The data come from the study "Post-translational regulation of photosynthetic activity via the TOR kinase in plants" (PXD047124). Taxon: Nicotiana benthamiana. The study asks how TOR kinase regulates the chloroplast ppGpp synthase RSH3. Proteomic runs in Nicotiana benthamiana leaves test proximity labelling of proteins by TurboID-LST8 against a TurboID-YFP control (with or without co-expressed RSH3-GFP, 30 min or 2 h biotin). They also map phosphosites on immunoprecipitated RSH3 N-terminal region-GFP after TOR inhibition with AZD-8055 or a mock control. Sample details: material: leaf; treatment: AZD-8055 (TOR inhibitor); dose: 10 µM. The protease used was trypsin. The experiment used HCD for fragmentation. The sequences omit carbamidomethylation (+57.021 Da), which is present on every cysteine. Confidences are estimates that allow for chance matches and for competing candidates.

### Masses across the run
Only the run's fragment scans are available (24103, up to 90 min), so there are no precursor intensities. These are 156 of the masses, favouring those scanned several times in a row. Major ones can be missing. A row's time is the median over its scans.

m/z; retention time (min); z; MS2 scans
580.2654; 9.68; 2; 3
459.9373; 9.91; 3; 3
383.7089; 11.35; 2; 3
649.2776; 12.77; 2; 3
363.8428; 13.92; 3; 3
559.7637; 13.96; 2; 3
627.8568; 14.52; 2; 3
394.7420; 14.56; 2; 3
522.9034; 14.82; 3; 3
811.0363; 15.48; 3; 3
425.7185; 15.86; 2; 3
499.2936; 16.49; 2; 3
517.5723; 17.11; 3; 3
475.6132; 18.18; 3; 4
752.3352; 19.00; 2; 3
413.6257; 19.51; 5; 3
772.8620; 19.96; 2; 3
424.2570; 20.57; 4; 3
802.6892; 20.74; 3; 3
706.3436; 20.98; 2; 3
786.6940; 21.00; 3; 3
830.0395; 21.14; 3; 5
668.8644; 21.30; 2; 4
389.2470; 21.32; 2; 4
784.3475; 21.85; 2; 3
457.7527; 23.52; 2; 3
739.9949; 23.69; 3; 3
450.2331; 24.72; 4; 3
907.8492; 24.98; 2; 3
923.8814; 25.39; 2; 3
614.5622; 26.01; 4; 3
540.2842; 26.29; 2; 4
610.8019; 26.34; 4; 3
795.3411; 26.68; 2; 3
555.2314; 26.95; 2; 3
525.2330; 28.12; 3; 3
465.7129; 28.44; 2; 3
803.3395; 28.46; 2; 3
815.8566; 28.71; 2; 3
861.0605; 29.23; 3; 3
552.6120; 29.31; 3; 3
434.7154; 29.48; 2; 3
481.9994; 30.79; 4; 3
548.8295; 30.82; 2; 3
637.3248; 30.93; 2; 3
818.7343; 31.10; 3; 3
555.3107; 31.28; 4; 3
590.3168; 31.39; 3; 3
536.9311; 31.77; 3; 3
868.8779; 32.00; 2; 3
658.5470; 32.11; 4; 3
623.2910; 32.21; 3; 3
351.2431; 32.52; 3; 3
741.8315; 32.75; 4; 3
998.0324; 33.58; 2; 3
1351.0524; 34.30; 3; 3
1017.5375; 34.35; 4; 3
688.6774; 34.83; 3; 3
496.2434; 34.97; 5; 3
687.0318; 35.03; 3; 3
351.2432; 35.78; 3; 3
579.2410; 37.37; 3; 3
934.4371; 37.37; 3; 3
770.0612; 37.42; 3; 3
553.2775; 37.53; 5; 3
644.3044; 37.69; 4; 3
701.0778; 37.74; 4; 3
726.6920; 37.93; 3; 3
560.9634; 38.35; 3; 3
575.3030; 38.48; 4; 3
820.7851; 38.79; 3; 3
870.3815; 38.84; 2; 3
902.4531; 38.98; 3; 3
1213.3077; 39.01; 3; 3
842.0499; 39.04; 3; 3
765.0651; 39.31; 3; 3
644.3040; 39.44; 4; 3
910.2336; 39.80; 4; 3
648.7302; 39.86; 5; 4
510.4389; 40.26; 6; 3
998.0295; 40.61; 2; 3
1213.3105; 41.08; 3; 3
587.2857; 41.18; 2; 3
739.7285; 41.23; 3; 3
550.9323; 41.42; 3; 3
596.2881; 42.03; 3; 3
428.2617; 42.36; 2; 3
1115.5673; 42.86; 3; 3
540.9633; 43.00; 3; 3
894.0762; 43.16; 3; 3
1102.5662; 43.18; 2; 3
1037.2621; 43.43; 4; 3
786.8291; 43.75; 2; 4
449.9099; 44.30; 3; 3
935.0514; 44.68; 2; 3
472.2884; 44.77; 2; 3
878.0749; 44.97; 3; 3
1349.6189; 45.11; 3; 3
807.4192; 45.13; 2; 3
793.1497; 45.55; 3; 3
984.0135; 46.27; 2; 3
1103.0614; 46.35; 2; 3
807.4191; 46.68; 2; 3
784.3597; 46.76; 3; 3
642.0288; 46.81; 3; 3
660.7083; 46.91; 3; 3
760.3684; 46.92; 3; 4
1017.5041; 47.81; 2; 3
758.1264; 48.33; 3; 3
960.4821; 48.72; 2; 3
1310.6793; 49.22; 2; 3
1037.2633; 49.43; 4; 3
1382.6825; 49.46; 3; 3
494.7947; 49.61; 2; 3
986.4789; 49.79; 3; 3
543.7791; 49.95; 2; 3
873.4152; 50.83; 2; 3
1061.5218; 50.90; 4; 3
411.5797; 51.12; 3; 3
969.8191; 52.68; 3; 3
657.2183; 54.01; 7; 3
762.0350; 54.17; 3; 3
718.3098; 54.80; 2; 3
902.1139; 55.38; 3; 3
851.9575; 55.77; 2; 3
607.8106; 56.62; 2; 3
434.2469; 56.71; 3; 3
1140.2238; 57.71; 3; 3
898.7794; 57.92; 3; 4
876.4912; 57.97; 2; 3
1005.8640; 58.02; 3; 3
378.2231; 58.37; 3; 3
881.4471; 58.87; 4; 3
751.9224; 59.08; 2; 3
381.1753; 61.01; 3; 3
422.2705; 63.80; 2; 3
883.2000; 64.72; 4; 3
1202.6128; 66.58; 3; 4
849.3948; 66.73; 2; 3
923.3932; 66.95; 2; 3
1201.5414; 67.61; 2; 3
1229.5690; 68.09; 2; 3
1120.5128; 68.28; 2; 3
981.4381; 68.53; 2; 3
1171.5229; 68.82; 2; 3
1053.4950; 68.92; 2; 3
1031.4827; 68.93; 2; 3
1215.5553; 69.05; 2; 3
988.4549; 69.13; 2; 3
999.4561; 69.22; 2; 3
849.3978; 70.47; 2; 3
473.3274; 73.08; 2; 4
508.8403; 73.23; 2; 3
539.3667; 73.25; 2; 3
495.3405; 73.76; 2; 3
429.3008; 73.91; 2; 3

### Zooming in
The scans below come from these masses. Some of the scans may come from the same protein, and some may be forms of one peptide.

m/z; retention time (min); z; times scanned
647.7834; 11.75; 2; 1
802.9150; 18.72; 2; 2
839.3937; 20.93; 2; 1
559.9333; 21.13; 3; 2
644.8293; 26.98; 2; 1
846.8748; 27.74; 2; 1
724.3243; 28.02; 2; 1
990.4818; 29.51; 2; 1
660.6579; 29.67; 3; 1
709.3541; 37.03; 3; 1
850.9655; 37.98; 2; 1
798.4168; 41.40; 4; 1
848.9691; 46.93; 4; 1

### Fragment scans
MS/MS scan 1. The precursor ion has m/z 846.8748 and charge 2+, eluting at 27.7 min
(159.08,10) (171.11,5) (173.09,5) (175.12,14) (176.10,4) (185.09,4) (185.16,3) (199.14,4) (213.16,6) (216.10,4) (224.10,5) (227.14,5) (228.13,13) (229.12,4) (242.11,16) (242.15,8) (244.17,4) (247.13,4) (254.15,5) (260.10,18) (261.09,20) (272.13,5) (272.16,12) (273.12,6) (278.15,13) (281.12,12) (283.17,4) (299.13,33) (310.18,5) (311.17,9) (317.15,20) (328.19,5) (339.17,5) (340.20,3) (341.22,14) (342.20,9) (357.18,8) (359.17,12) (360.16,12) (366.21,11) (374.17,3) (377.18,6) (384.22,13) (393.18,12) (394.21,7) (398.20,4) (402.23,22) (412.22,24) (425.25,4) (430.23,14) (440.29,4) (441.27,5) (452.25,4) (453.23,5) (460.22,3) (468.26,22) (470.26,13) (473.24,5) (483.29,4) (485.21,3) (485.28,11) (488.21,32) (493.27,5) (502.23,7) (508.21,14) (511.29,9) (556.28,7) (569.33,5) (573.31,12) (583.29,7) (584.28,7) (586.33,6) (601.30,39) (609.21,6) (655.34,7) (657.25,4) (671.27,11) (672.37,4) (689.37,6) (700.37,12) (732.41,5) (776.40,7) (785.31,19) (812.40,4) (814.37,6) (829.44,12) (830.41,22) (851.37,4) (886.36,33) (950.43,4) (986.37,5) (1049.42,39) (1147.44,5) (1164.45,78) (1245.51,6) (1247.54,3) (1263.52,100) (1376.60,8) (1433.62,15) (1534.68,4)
What it could be:
1. GTTGIVDYTNYDDMK (99%)
Protein: a variant or close relative of Serine/arginine-rich-splicing factor SR34-like isoform X1 (LOC104245536, A0A1U7Y5Q7, Nicotiana sylvestris)
Fragment annotation:
b2: 159.08
internal GI: 171.11
internal IV-CO: 185.16
internal IV: 213.16
internal TN: 216.10
b3-H2O: 242.11
internal TGI-H2O: 254.15
internal TGI: 272.16
y2: 278.15
b4-H2O: 299.13
b4: 317.15
internal IVD: 328.19
y3: 393.18
a5: 402.23
b5-H2O: 412.22
b5: 430.23
y4: 508.21
b6-H2O: 511.29
y5: 671.27
y6: 785.31
y7: 886.36
y8: 1049.42
y9: 1164.45
y10-H2O: 1245.51
y10: 1263.52
y11: 1376.60
y12: 1433.62
y13: 1534.68

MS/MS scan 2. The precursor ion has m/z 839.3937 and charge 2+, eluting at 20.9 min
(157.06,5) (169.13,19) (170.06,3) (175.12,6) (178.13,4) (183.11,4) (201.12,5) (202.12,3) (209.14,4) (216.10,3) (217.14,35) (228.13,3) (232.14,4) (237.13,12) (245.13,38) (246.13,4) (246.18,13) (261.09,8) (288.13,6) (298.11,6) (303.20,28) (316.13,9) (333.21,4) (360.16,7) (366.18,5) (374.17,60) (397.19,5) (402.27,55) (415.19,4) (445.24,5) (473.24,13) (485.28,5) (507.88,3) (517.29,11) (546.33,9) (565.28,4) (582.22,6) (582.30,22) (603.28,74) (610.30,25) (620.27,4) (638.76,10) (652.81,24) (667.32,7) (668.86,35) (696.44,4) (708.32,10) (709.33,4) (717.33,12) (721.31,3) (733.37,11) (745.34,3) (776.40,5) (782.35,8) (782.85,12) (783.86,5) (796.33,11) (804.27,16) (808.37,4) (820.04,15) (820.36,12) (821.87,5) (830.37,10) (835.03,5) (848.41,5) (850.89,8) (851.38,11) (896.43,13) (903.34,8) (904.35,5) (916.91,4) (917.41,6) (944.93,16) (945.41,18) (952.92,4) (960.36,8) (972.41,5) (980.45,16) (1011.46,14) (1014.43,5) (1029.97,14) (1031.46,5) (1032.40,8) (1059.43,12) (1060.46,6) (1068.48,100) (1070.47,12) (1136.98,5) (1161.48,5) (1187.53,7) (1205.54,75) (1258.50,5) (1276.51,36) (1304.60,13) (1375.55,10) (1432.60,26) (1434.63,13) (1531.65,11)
What it could be:
1. LMEVHGDYSEDVGVK (99%)
Protein: Small ribosomal subunit protein eS1 (cyc07, Q285L8, Nicotiana tabacum)
Fragment annotation:
internal VH-CO: 209.14
a2: 217.14
internal VH: 237.13
b2: 245.13
y2: 246.18
internal ME: 261.09
y3: 303.20
internal MEV: 360.16
internal EVH: 366.18
b3: 374.17
y4: 402.27
a4: 445.24
b4: 473.24
y5: 517.29
a5: 582.30
y11^2+: 603.28
b5: 610.30
b11^2+: 638.76
y12^2+: 652.81
b6: 667.32
y13-H2O^2+: 708.32
y13^2+: 717.33
y7: 733.37
b7: 782.35
y14^2+: 782.85
y8: 896.43
a8: 917.41
b8: 945.41
y9: 1011.46
b9-H2O: 1014.43
y10: 1068.48
b10: 1161.48
y11-H2O: 1187.53
y11: 1205.54
b11-H2O: 1258.50
b11: 1276.51
y12: 1304.60
b13: 1432.60
b14: 1531.65

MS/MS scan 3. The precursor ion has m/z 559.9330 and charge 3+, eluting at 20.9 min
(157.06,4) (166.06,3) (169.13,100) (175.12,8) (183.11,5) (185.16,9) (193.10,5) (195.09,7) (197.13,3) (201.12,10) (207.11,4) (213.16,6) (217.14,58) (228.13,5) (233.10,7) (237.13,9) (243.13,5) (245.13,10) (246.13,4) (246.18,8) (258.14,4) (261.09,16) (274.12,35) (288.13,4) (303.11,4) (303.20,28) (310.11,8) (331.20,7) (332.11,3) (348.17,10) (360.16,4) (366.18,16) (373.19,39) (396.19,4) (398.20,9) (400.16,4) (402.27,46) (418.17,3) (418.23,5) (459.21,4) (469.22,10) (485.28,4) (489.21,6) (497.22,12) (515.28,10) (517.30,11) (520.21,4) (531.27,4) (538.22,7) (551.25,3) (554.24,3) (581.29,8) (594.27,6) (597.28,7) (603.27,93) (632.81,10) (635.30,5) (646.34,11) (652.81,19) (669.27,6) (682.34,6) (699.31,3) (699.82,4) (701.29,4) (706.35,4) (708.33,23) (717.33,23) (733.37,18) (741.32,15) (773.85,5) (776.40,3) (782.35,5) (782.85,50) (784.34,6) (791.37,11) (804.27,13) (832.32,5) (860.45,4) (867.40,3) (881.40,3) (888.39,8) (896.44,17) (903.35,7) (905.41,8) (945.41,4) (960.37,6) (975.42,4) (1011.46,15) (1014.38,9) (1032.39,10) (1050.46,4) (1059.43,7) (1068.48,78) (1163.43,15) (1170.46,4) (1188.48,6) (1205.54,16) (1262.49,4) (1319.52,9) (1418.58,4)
Same neutral mass as scan 2, in a different charge state and at about the same time. Shared peaks include that scan's y8, y9, y10, y11, y11^2+, y12^2+, y13^2+ and y14^2+.
What it could be:
1. LMEVHGDYSEDVGVK (99%)
Protein: Small ribosomal subunit protein eS1 (cyc07, Q285L8, Nicotiana tabacum)
Fragment annotation:
internal HG: 195.09
a2: 217.14
internal ME-CO: 233.10
internal VH: 237.13
b2: 245.13
y2: 246.18
internal ME: 261.09
y3: 303.20
internal HGD: 310.11
internal SED: 332.11
internal EVH-H2O: 348.17
internal MEV: 360.16
internal EVH: 366.18
y4: 402.27
internal MEVH: 497.22
y5: 517.30
y11-H2O^2+: 594.27
y11^2+: 603.27
y6: 646.34
y12^2+: 652.81
y13-H2O^2+: 708.33
y13^2+: 717.33
y7: 733.37
y14-H2O^2+: 773.85
b7: 782.35
y14^2+: 782.85
y8: 896.44
b8: 945.41
y9: 1011.46
y10: 1068.48
y11: 1205.54

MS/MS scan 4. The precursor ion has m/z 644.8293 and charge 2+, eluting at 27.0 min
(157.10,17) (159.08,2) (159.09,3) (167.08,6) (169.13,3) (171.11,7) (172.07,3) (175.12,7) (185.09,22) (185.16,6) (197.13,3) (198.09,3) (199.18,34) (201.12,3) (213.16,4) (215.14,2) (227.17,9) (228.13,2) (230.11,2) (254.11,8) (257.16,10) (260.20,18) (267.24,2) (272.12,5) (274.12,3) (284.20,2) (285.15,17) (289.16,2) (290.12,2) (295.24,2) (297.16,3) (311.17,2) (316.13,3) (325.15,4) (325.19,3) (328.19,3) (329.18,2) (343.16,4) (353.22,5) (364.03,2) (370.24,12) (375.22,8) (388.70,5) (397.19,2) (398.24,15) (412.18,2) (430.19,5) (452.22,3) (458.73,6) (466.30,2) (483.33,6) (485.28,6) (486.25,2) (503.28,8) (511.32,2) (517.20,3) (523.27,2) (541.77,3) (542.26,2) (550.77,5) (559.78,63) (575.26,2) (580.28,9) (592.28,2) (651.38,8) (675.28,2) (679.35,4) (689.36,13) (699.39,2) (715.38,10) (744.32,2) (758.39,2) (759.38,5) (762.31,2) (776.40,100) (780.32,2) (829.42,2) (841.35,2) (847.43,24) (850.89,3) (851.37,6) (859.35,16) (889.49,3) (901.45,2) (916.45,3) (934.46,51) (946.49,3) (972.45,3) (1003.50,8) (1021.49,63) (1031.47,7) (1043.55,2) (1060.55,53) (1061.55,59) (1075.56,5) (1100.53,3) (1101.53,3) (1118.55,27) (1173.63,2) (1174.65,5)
What it could be:
1. GLPSSASWQDLK (99%)
Protein: a variant or close relative of Serine/arginine-rich-splicing factor SR34-like isoform X1 (LOC104245536, A0A1U7Y5Q7, Nicotiana sylvestris)
Fragment annotation:
internal PS-CO: 157.10
internal SA: 159.08
W immonium: 159.09
internal PS-H2O: 167.08
b2: 171.11
internal PS: 185.09
internal PSS-H2O: 254.11
y2: 260.20
internal PSS: 272.12
internal SW: 274.12
internal PSSA: 343.16
y3: 375.22
y6^2+: 388.70
internal PSSAS: 430.19
y8-H2O^2+: 458.73
y4-NH3: 486.25
y4: 503.28
internal SWQD: 517.20
y10-H2O^2+: 550.77
y10^2+: 559.78
y5: 689.36
y6: 776.40
y7-H2O: 829.42
y7: 847.43
y8-H2O: 916.45
y8: 934.46
y9: 1021.49
y10-H2O: 1100.53
y10-NH3: 1101.53
y10: 1118.55
Likely co-fragmented peptide: IIGGGLPVGAYGGR (2+, m/z 643.86): y1 175.12, b2 227.17, b3 284.20, y3 289.16, b5 398.24, y4 452.22, b6 511.32, y6 580.28, y7 679.35, y9 889.49, y12 1060.55

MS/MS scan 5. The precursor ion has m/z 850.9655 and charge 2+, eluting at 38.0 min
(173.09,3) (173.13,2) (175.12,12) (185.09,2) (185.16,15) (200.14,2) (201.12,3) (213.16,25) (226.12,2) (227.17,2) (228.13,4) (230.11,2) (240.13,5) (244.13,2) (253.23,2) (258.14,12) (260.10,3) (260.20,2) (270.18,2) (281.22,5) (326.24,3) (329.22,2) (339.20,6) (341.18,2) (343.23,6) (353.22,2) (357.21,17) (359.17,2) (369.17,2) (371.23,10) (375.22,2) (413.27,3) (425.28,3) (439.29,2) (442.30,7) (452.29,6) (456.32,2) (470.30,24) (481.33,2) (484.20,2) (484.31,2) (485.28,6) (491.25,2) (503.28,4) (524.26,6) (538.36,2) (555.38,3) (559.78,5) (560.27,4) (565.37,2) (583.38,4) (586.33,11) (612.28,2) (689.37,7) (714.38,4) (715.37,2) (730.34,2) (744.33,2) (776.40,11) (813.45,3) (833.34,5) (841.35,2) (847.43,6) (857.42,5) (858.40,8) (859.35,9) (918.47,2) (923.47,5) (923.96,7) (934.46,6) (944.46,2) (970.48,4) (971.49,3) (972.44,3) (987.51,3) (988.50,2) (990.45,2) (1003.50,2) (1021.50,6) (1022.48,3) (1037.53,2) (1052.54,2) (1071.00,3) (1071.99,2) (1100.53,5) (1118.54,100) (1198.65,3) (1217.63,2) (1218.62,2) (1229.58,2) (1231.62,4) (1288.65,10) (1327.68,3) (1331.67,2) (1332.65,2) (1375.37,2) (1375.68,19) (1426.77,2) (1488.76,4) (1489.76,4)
Against scan 4, the neutral mass is about 412.27 Da heavier. The peaks in common include scan 4's y4, y5, y6, y7, y8, y9, y10 and y10^2+. Moved by the same mass: that scan's b2 to 583.38 (b6 here).
What it could be:
1. VLISGLPSSASWQDLK (99%)
Protein: a variant or close relative of Serine/arginine-rich-splicing factor SR34-like isoform X1 (LOC104245536, A0A1U7Y5Q7, Nicotiana sylvestris)
Fragment annotation:
internal IS-CO: 173.13
internal PS: 185.09
a2: 185.16
internal IS: 201.12
b2: 213.16
internal LI: 227.17
internal ISG-H2O: 240.13
internal ISG: 258.14
y2: 260.20
b3: 326.24
y3-H2O: 357.21
internal LISG: 371.23
y3: 375.22
b4: 413.27
a5: 442.30
b5-H2O: 452.29
b5: 470.30
y4-H2O: 485.28
y4: 503.28
a6: 555.38
y10^2+: 559.78
b6-H2O: 565.37
b6: 583.38
y5: 689.37
y6: 776.40
y7: 847.43
y8: 934.46
y9-H2O: 1003.50
y9: 1021.50
y10-H2O: 1100.53
y10: 1118.54
b12: 1198.65
y11: 1231.62
y12: 1288.65
y13: 1375.68
y14: 1488.76
y14 isotope: 1489.76

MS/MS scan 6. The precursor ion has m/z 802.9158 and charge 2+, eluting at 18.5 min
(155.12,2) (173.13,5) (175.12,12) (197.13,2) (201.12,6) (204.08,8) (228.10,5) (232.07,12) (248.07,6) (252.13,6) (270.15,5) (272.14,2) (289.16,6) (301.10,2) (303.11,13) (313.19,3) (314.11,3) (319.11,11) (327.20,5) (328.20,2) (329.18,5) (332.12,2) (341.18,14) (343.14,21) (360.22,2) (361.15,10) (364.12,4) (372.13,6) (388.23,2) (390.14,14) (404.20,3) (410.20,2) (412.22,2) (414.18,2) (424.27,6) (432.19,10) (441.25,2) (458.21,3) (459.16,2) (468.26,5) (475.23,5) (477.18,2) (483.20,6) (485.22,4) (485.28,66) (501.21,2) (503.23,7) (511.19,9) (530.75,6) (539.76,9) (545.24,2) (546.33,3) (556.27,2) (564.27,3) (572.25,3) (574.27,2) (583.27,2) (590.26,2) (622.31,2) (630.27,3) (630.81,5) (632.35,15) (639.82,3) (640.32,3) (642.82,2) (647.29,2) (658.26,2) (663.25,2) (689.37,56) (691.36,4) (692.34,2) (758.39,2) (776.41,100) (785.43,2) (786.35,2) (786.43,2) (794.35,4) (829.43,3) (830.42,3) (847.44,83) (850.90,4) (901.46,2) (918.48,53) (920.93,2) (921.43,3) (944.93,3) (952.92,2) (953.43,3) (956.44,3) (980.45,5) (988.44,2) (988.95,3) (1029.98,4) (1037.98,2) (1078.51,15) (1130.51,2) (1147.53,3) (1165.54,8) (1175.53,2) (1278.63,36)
What it could be: no confident match

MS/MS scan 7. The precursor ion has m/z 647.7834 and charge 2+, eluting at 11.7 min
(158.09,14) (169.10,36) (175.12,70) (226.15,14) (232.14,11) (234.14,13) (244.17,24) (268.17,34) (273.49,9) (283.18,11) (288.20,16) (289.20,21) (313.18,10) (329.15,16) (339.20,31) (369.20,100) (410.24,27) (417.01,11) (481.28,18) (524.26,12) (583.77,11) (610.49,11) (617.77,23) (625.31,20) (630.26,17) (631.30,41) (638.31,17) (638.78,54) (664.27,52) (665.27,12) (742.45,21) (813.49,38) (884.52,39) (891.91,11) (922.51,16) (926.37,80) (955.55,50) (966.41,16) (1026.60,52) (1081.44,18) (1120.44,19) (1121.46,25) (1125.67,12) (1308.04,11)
What it could be:
1. GRDGYDFDGHR (98%)
Protein: Serine/arginine-rich-splicing factor SR34-like isoform X1 (LOC104245536, A0A1U7Y5Q7, Nicotiana sylvestris)
Fragment annotation:
y1-NH3: 158.09
y1: 175.12
b3: 329.15
y3: 369.20
y5: 631.30
parent-H2O^2+: 638.78
b6: 664.27
b8: 926.37
y8: 966.41
y9: 1081.44
b10: 1120.44

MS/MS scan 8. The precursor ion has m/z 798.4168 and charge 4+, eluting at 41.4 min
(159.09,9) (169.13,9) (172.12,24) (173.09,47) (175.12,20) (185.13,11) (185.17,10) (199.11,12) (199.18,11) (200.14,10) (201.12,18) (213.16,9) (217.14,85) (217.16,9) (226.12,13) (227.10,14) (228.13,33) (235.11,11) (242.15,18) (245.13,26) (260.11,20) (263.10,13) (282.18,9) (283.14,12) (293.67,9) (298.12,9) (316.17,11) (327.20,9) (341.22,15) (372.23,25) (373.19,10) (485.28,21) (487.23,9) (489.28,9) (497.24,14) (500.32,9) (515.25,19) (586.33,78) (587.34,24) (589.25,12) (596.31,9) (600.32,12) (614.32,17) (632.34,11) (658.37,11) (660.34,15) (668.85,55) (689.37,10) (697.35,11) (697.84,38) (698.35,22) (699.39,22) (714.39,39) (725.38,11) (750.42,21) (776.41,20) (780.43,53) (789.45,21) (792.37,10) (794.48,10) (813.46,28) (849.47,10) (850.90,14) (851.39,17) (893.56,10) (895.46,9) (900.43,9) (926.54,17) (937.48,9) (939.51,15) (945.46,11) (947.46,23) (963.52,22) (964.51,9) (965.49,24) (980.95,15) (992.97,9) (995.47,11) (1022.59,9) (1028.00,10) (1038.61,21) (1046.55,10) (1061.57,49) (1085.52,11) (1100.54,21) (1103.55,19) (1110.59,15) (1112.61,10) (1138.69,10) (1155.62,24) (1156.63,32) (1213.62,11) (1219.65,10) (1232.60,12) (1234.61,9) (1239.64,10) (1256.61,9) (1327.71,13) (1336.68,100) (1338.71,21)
What it could be:
1. MLAGLLKPDVVEGSDTDIPEFNVSYKPQK (99%)
Protein: ABC transporter E family member 2 (LOC104221556, A0A1U7VX02, Nicotiana sylvestris)
Fragment annotation:
a2: 217.14
y4-NH3^2+: 242.15
b2: 245.13
b3: 316.17
y3: 372.23
b4: 373.19
y4: 500.32
y11-NH3^2+: 660.34
y11^2+: 668.85
y12^2+: 725.38
y6: 750.42
y7: 849.47
y8: 963.52
b10: 1038.61
y9: 1110.59
y22^2+: 1232.60
y10: 1239.64
y11: 1336.68

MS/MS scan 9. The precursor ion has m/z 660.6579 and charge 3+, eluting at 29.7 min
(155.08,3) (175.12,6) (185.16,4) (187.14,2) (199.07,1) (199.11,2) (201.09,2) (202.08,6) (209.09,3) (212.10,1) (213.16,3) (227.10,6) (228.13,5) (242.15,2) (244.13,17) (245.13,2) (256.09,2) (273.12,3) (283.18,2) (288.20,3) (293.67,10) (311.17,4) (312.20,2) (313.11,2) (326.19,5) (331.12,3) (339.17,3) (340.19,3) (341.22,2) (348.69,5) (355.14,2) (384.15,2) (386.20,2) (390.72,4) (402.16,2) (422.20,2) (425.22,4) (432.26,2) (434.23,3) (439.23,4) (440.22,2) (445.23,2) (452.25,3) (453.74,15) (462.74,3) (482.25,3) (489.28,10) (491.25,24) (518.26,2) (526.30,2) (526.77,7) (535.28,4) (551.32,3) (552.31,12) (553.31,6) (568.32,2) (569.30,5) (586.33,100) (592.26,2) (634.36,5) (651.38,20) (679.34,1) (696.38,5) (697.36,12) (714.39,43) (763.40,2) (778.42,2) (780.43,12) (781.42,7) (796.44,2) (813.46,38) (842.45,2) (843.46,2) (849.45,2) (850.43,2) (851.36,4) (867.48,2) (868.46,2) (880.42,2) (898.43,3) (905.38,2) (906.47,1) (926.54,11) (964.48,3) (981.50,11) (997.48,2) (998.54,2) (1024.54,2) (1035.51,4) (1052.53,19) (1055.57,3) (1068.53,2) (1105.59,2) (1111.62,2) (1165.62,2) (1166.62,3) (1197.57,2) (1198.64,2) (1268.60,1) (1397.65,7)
What it could be:
1. LDRPADETVAEAEPEIPGA (90%)
Protein: Small ribosomal subunit protein eS1 (cyc07, Q285L8, Nicotiana tabacum)
Fragment annotation:
y3: 244.13
b5: 553.31
b8-H2O: 880.42
b8: 898.43
b9: 997.48
b10: 1068.53
b11: 1197.57
b12: 1268.60
b13: 1397.65

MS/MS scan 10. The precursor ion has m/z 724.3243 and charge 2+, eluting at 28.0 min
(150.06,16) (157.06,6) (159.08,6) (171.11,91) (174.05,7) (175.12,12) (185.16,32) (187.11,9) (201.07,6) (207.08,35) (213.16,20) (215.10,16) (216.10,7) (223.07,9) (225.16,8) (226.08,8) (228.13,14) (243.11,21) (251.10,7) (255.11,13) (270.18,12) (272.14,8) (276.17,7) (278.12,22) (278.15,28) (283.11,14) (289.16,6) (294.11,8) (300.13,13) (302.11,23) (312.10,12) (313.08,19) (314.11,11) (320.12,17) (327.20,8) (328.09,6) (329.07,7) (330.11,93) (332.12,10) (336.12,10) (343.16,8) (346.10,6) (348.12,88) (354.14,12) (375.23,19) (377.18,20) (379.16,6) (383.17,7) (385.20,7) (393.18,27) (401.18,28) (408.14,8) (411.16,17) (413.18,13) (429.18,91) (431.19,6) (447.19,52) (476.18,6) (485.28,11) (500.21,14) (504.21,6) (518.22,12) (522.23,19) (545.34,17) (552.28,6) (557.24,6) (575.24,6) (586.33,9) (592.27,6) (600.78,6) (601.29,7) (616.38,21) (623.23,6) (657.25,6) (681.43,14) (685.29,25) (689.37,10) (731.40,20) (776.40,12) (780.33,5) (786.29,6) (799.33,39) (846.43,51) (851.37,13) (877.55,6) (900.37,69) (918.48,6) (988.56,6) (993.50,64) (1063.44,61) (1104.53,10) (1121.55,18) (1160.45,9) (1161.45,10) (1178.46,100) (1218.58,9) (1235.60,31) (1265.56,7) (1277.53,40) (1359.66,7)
What it could be:
1. GIVDYTNYEDMK (99%)
Protein: a variant or close relative of Serine/arginine-rich-splicing factor SR34-like isoform X1 (LOC104245536, A0A1U7Y5Q7, Nicotiana sylvestris)
Fragment annotation:
b2: 171.11
b3: 270.18
y2: 278.15
internal YTN: 379.16
b4: 385.20
y3: 393.18
internal YED: 408.14
y4-H2O: 504.21
y5: 685.29
y6: 799.33
y7: 900.37
y8: 1063.44
y9-H2O: 1160.45
y9-NH3: 1161.45
y9: 1178.46
y10: 1277.53

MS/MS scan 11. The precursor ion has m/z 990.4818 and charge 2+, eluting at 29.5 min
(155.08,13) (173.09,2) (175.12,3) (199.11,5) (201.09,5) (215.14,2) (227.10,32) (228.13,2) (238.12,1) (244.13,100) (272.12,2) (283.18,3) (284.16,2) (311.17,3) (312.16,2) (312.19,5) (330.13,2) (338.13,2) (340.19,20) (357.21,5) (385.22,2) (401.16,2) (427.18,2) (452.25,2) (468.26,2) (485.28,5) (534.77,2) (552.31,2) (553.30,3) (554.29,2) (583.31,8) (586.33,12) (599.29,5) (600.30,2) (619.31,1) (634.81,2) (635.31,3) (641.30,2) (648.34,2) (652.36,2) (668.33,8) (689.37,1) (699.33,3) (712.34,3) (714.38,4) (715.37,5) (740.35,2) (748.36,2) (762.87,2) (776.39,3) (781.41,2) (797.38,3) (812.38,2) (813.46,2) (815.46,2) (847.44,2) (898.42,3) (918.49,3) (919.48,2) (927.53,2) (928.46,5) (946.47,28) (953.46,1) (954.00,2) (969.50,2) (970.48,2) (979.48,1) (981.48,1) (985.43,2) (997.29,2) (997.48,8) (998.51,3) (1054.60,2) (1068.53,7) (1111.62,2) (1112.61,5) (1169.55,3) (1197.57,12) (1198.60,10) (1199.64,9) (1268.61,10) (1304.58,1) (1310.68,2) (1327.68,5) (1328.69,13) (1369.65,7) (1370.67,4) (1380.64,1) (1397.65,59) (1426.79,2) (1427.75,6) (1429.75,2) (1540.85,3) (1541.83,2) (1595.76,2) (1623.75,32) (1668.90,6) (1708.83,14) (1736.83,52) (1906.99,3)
The same neutral mass as scan 9, in a different charge state and at about the same time. Shared peaks include scan 9's b5, b8, b9, b10, b11, b12, b13 and y3.
What it could be:
1. LDRPADETVAEAEPEIPGA (99%)
Protein: Small ribosomal subunit protein eS1 (cyc07, Q285L8, Nicotiana tabacum)
Fragment annotation:
internal PG: 155.08
internal AE-CO: 173.09
internal EP-CO: 199.11
internal AE: 201.09
internal EP: 227.10
y3: 244.13
internal AEA: 272.12
internal EAE: 330.13
internal PEI: 340.19
y4: 357.21
b3: 385.22
internal AEAE: 401.16
internal EAEP: 427.18
b10^2+: 534.77
b5: 553.30
y6: 583.31
b11^2+: 599.29
b12^2+: 634.81
b12^2+ isotope: 635.31
b6: 668.33
b13^2+: 699.33
y7: 712.34
b7: 797.38
b15^2+: 812.38
b8: 898.42
a9: 969.50
b9-H2O: 979.48
parent-H2O^2+: 981.48
b9: 997.48
b10: 1068.53
b11: 1197.57
b12: 1268.61
a13: 1369.65
b13-NH3: 1380.64
b13: 1397.65
y16: 1595.76
b15: 1623.75
a16: 1708.83
b16: 1736.83

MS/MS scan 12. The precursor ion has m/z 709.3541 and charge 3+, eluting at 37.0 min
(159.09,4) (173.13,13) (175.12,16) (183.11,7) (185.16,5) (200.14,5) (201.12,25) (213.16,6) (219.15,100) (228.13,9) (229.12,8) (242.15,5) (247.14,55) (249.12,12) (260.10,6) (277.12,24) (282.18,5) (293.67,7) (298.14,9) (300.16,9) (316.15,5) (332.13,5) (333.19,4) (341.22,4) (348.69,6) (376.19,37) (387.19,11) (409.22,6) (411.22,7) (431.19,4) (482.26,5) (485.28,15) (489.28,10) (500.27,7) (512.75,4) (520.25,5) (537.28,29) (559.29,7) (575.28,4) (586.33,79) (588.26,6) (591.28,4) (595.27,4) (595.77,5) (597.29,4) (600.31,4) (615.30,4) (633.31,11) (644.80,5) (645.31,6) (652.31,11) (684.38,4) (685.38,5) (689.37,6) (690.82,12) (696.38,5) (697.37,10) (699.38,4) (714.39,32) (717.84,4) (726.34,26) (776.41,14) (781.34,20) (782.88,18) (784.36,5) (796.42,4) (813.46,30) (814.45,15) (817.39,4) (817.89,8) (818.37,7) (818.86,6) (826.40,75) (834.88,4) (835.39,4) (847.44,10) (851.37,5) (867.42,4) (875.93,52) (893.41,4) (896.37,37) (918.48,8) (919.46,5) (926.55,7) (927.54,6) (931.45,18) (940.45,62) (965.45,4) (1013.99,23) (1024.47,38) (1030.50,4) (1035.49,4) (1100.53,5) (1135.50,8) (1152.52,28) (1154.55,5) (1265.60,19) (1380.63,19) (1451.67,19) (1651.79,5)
What it could be:
1. VFEVSLADLQKDEDQSFR (99%)
Protein: Small ribosomal subunit protein eS1 (cyc07, Q285L8, Nicotiana tabacum)
Fragment annotation:
internal SL-CO: 173.13
y1: 175.12
internal SL-H2O: 183.11
internal SL: 201.12
a2: 219.15
internal EV: 229.12
internal LQ: 242.15
b2: 247.14
internal FE-CO: 249.12
internal FE: 277.12
internal EVS-H2O: 298.14
internal LAD: 300.16
internal EVS: 316.15
b3: 376.19
internal SLAD: 387.19
y3: 409.22
y4-NH3: 520.25
y4: 537.28
y10^2+: 633.31
y5: 652.31
y11^2+: 690.82
y12^2+: 726.34
y6: 781.34
y13^2+: 782.88
y14-H2O^2+: 817.39
y14-H2O^2+ isotope: 817.89
y14^2+: 826.40
y15-NH3^2+: 867.42
y15^2+: 875.93
y7: 896.37
y16-H2O^2+: 931.45
y16^2+: 940.45
y17^2+: 1013.99
y8: 1024.47
y9-NH3: 1135.50
y9: 1152.52
y10: 1265.60
y11: 1380.63
y12: 1451.67
y14: 1651.79

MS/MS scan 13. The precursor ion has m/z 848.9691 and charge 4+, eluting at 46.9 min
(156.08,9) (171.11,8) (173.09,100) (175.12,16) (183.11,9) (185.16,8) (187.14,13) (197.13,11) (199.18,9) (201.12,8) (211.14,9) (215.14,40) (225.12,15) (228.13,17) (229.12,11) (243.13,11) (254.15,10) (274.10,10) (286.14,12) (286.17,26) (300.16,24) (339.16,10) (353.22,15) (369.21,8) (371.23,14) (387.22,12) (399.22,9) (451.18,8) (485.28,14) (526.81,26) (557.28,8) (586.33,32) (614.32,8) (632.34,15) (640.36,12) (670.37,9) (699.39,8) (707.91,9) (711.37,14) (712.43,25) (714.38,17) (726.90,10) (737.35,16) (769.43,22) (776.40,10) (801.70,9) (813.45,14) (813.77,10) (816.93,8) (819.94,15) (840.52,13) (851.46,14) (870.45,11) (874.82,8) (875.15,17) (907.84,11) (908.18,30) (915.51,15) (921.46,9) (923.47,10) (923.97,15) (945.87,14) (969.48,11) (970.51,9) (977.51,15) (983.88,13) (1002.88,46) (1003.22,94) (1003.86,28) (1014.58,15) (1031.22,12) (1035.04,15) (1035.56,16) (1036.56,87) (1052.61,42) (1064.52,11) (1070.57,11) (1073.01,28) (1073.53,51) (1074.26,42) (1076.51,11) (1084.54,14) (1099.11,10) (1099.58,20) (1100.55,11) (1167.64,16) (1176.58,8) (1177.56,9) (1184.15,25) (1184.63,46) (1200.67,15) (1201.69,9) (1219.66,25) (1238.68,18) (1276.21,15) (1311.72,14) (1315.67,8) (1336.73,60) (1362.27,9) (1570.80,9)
What it could be:
1. TALTGDIVALAGLKDTITGETLADPDKPVVLER (99%)
Protein: Elongation factor G, chloroplastic (LOC104240659, A0A1U7XP58, Nicotiana sylvestris)
Fragment annotation:
b2: 173.09
y1: 175.12
internal TGD: 274.10
internal GDI: 286.14
b3: 286.17
b4-H2O: 369.21
b4: 387.22
internal DIVA: 399.22
y9^2+: 526.81
y6: 712.43
y13^2+: 726.90
y23^3+: 813.45
y15^2+: 819.94
y7: 840.52
y16^2+: 870.45
y25^3+: 874.82
y25^3+ isotope: 875.15
y26^3+: 907.84
y26^3+ isotope: 908.18
y28^3+: 983.88
y29^3+: 1002.88
y29^3+ isotope: 1003.22
y19^2+: 1035.04
y30^3+: 1036.56
y9: 1052.61
y31^3+: 1074.26
y20^2+: 1099.11
y10: 1167.64
y22^2+: 1184.15
b25^2+: 1219.66
y11: 1238.68
y24^2+: 1276.21
y25^2+: 1311.72

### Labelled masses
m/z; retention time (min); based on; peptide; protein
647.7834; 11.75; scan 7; GRDGYDFDGHR; Serine/arginine-rich-splicing factor SR34-like isoform X1 (A0A1U7Y5Q7)
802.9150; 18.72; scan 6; unassigned; -
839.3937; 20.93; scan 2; LMEVHGDYSEDVGVK; cyc07
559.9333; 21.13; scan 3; LMEVHGDYSEDVGVK; cyc07
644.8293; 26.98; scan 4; GLPSSASWQDLK; a variant or close relative of Serine/arginine-rich-splicing factor SR34-like isoform X1 (A0A1U7Y5Q7)
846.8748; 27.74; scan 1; GTTGIVDYTNYDDMK; a variant or close relative of Serine/arginine-rich-splicing factor SR34-like isoform X1 (A0A1U7Y5Q7)
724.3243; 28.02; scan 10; GIVDYTNYEDMK; a variant or close relative of Serine/arginine-rich-splicing factor SR34-like isoform X1 (A0A1U7Y5Q7)
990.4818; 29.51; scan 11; LDRPADETVAEAEPEIPGA; cyc07
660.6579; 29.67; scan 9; LDRPADETVAEAEPEIPGA; cyc07
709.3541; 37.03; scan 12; VFEVSLADLQKDEDQSFR; cyc07
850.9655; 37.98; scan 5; VLISGLPSSASWQDLK; a variant or close relative of Serine/arginine-rich-splicing factor SR34-like isoform X1 (A0A1U7Y5Q7)
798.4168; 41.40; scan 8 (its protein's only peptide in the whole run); MLAGLLKPDVVEGSDTDIPEFNVSYKPQK; ABC transporter E family member 2 (A0A1U7VX02) (rests on one peptide)
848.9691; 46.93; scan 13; TALTGDIVALAGLKDTITGETLADPDKPVVLER; Elongation factor G, chloroplastic (A0A1U7XP58)

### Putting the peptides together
- Scans 1, 4, 5, 7 and 10: 5 peptides of Serine/arginine-rich-splicing factor SR34-like isoform X1 (LOC104245536, A0A1U7Y5Q7, Nicotiana sylvestris) or of its close relatives.
- Scans 2, 3, 9, 11 and 12: 3 peptides of Small ribosomal subunit protein eS1 (cyc07, Q285L8, Nicotiana tabacum). These scans cover residues 65-82 and 228-261 of its 261 residues.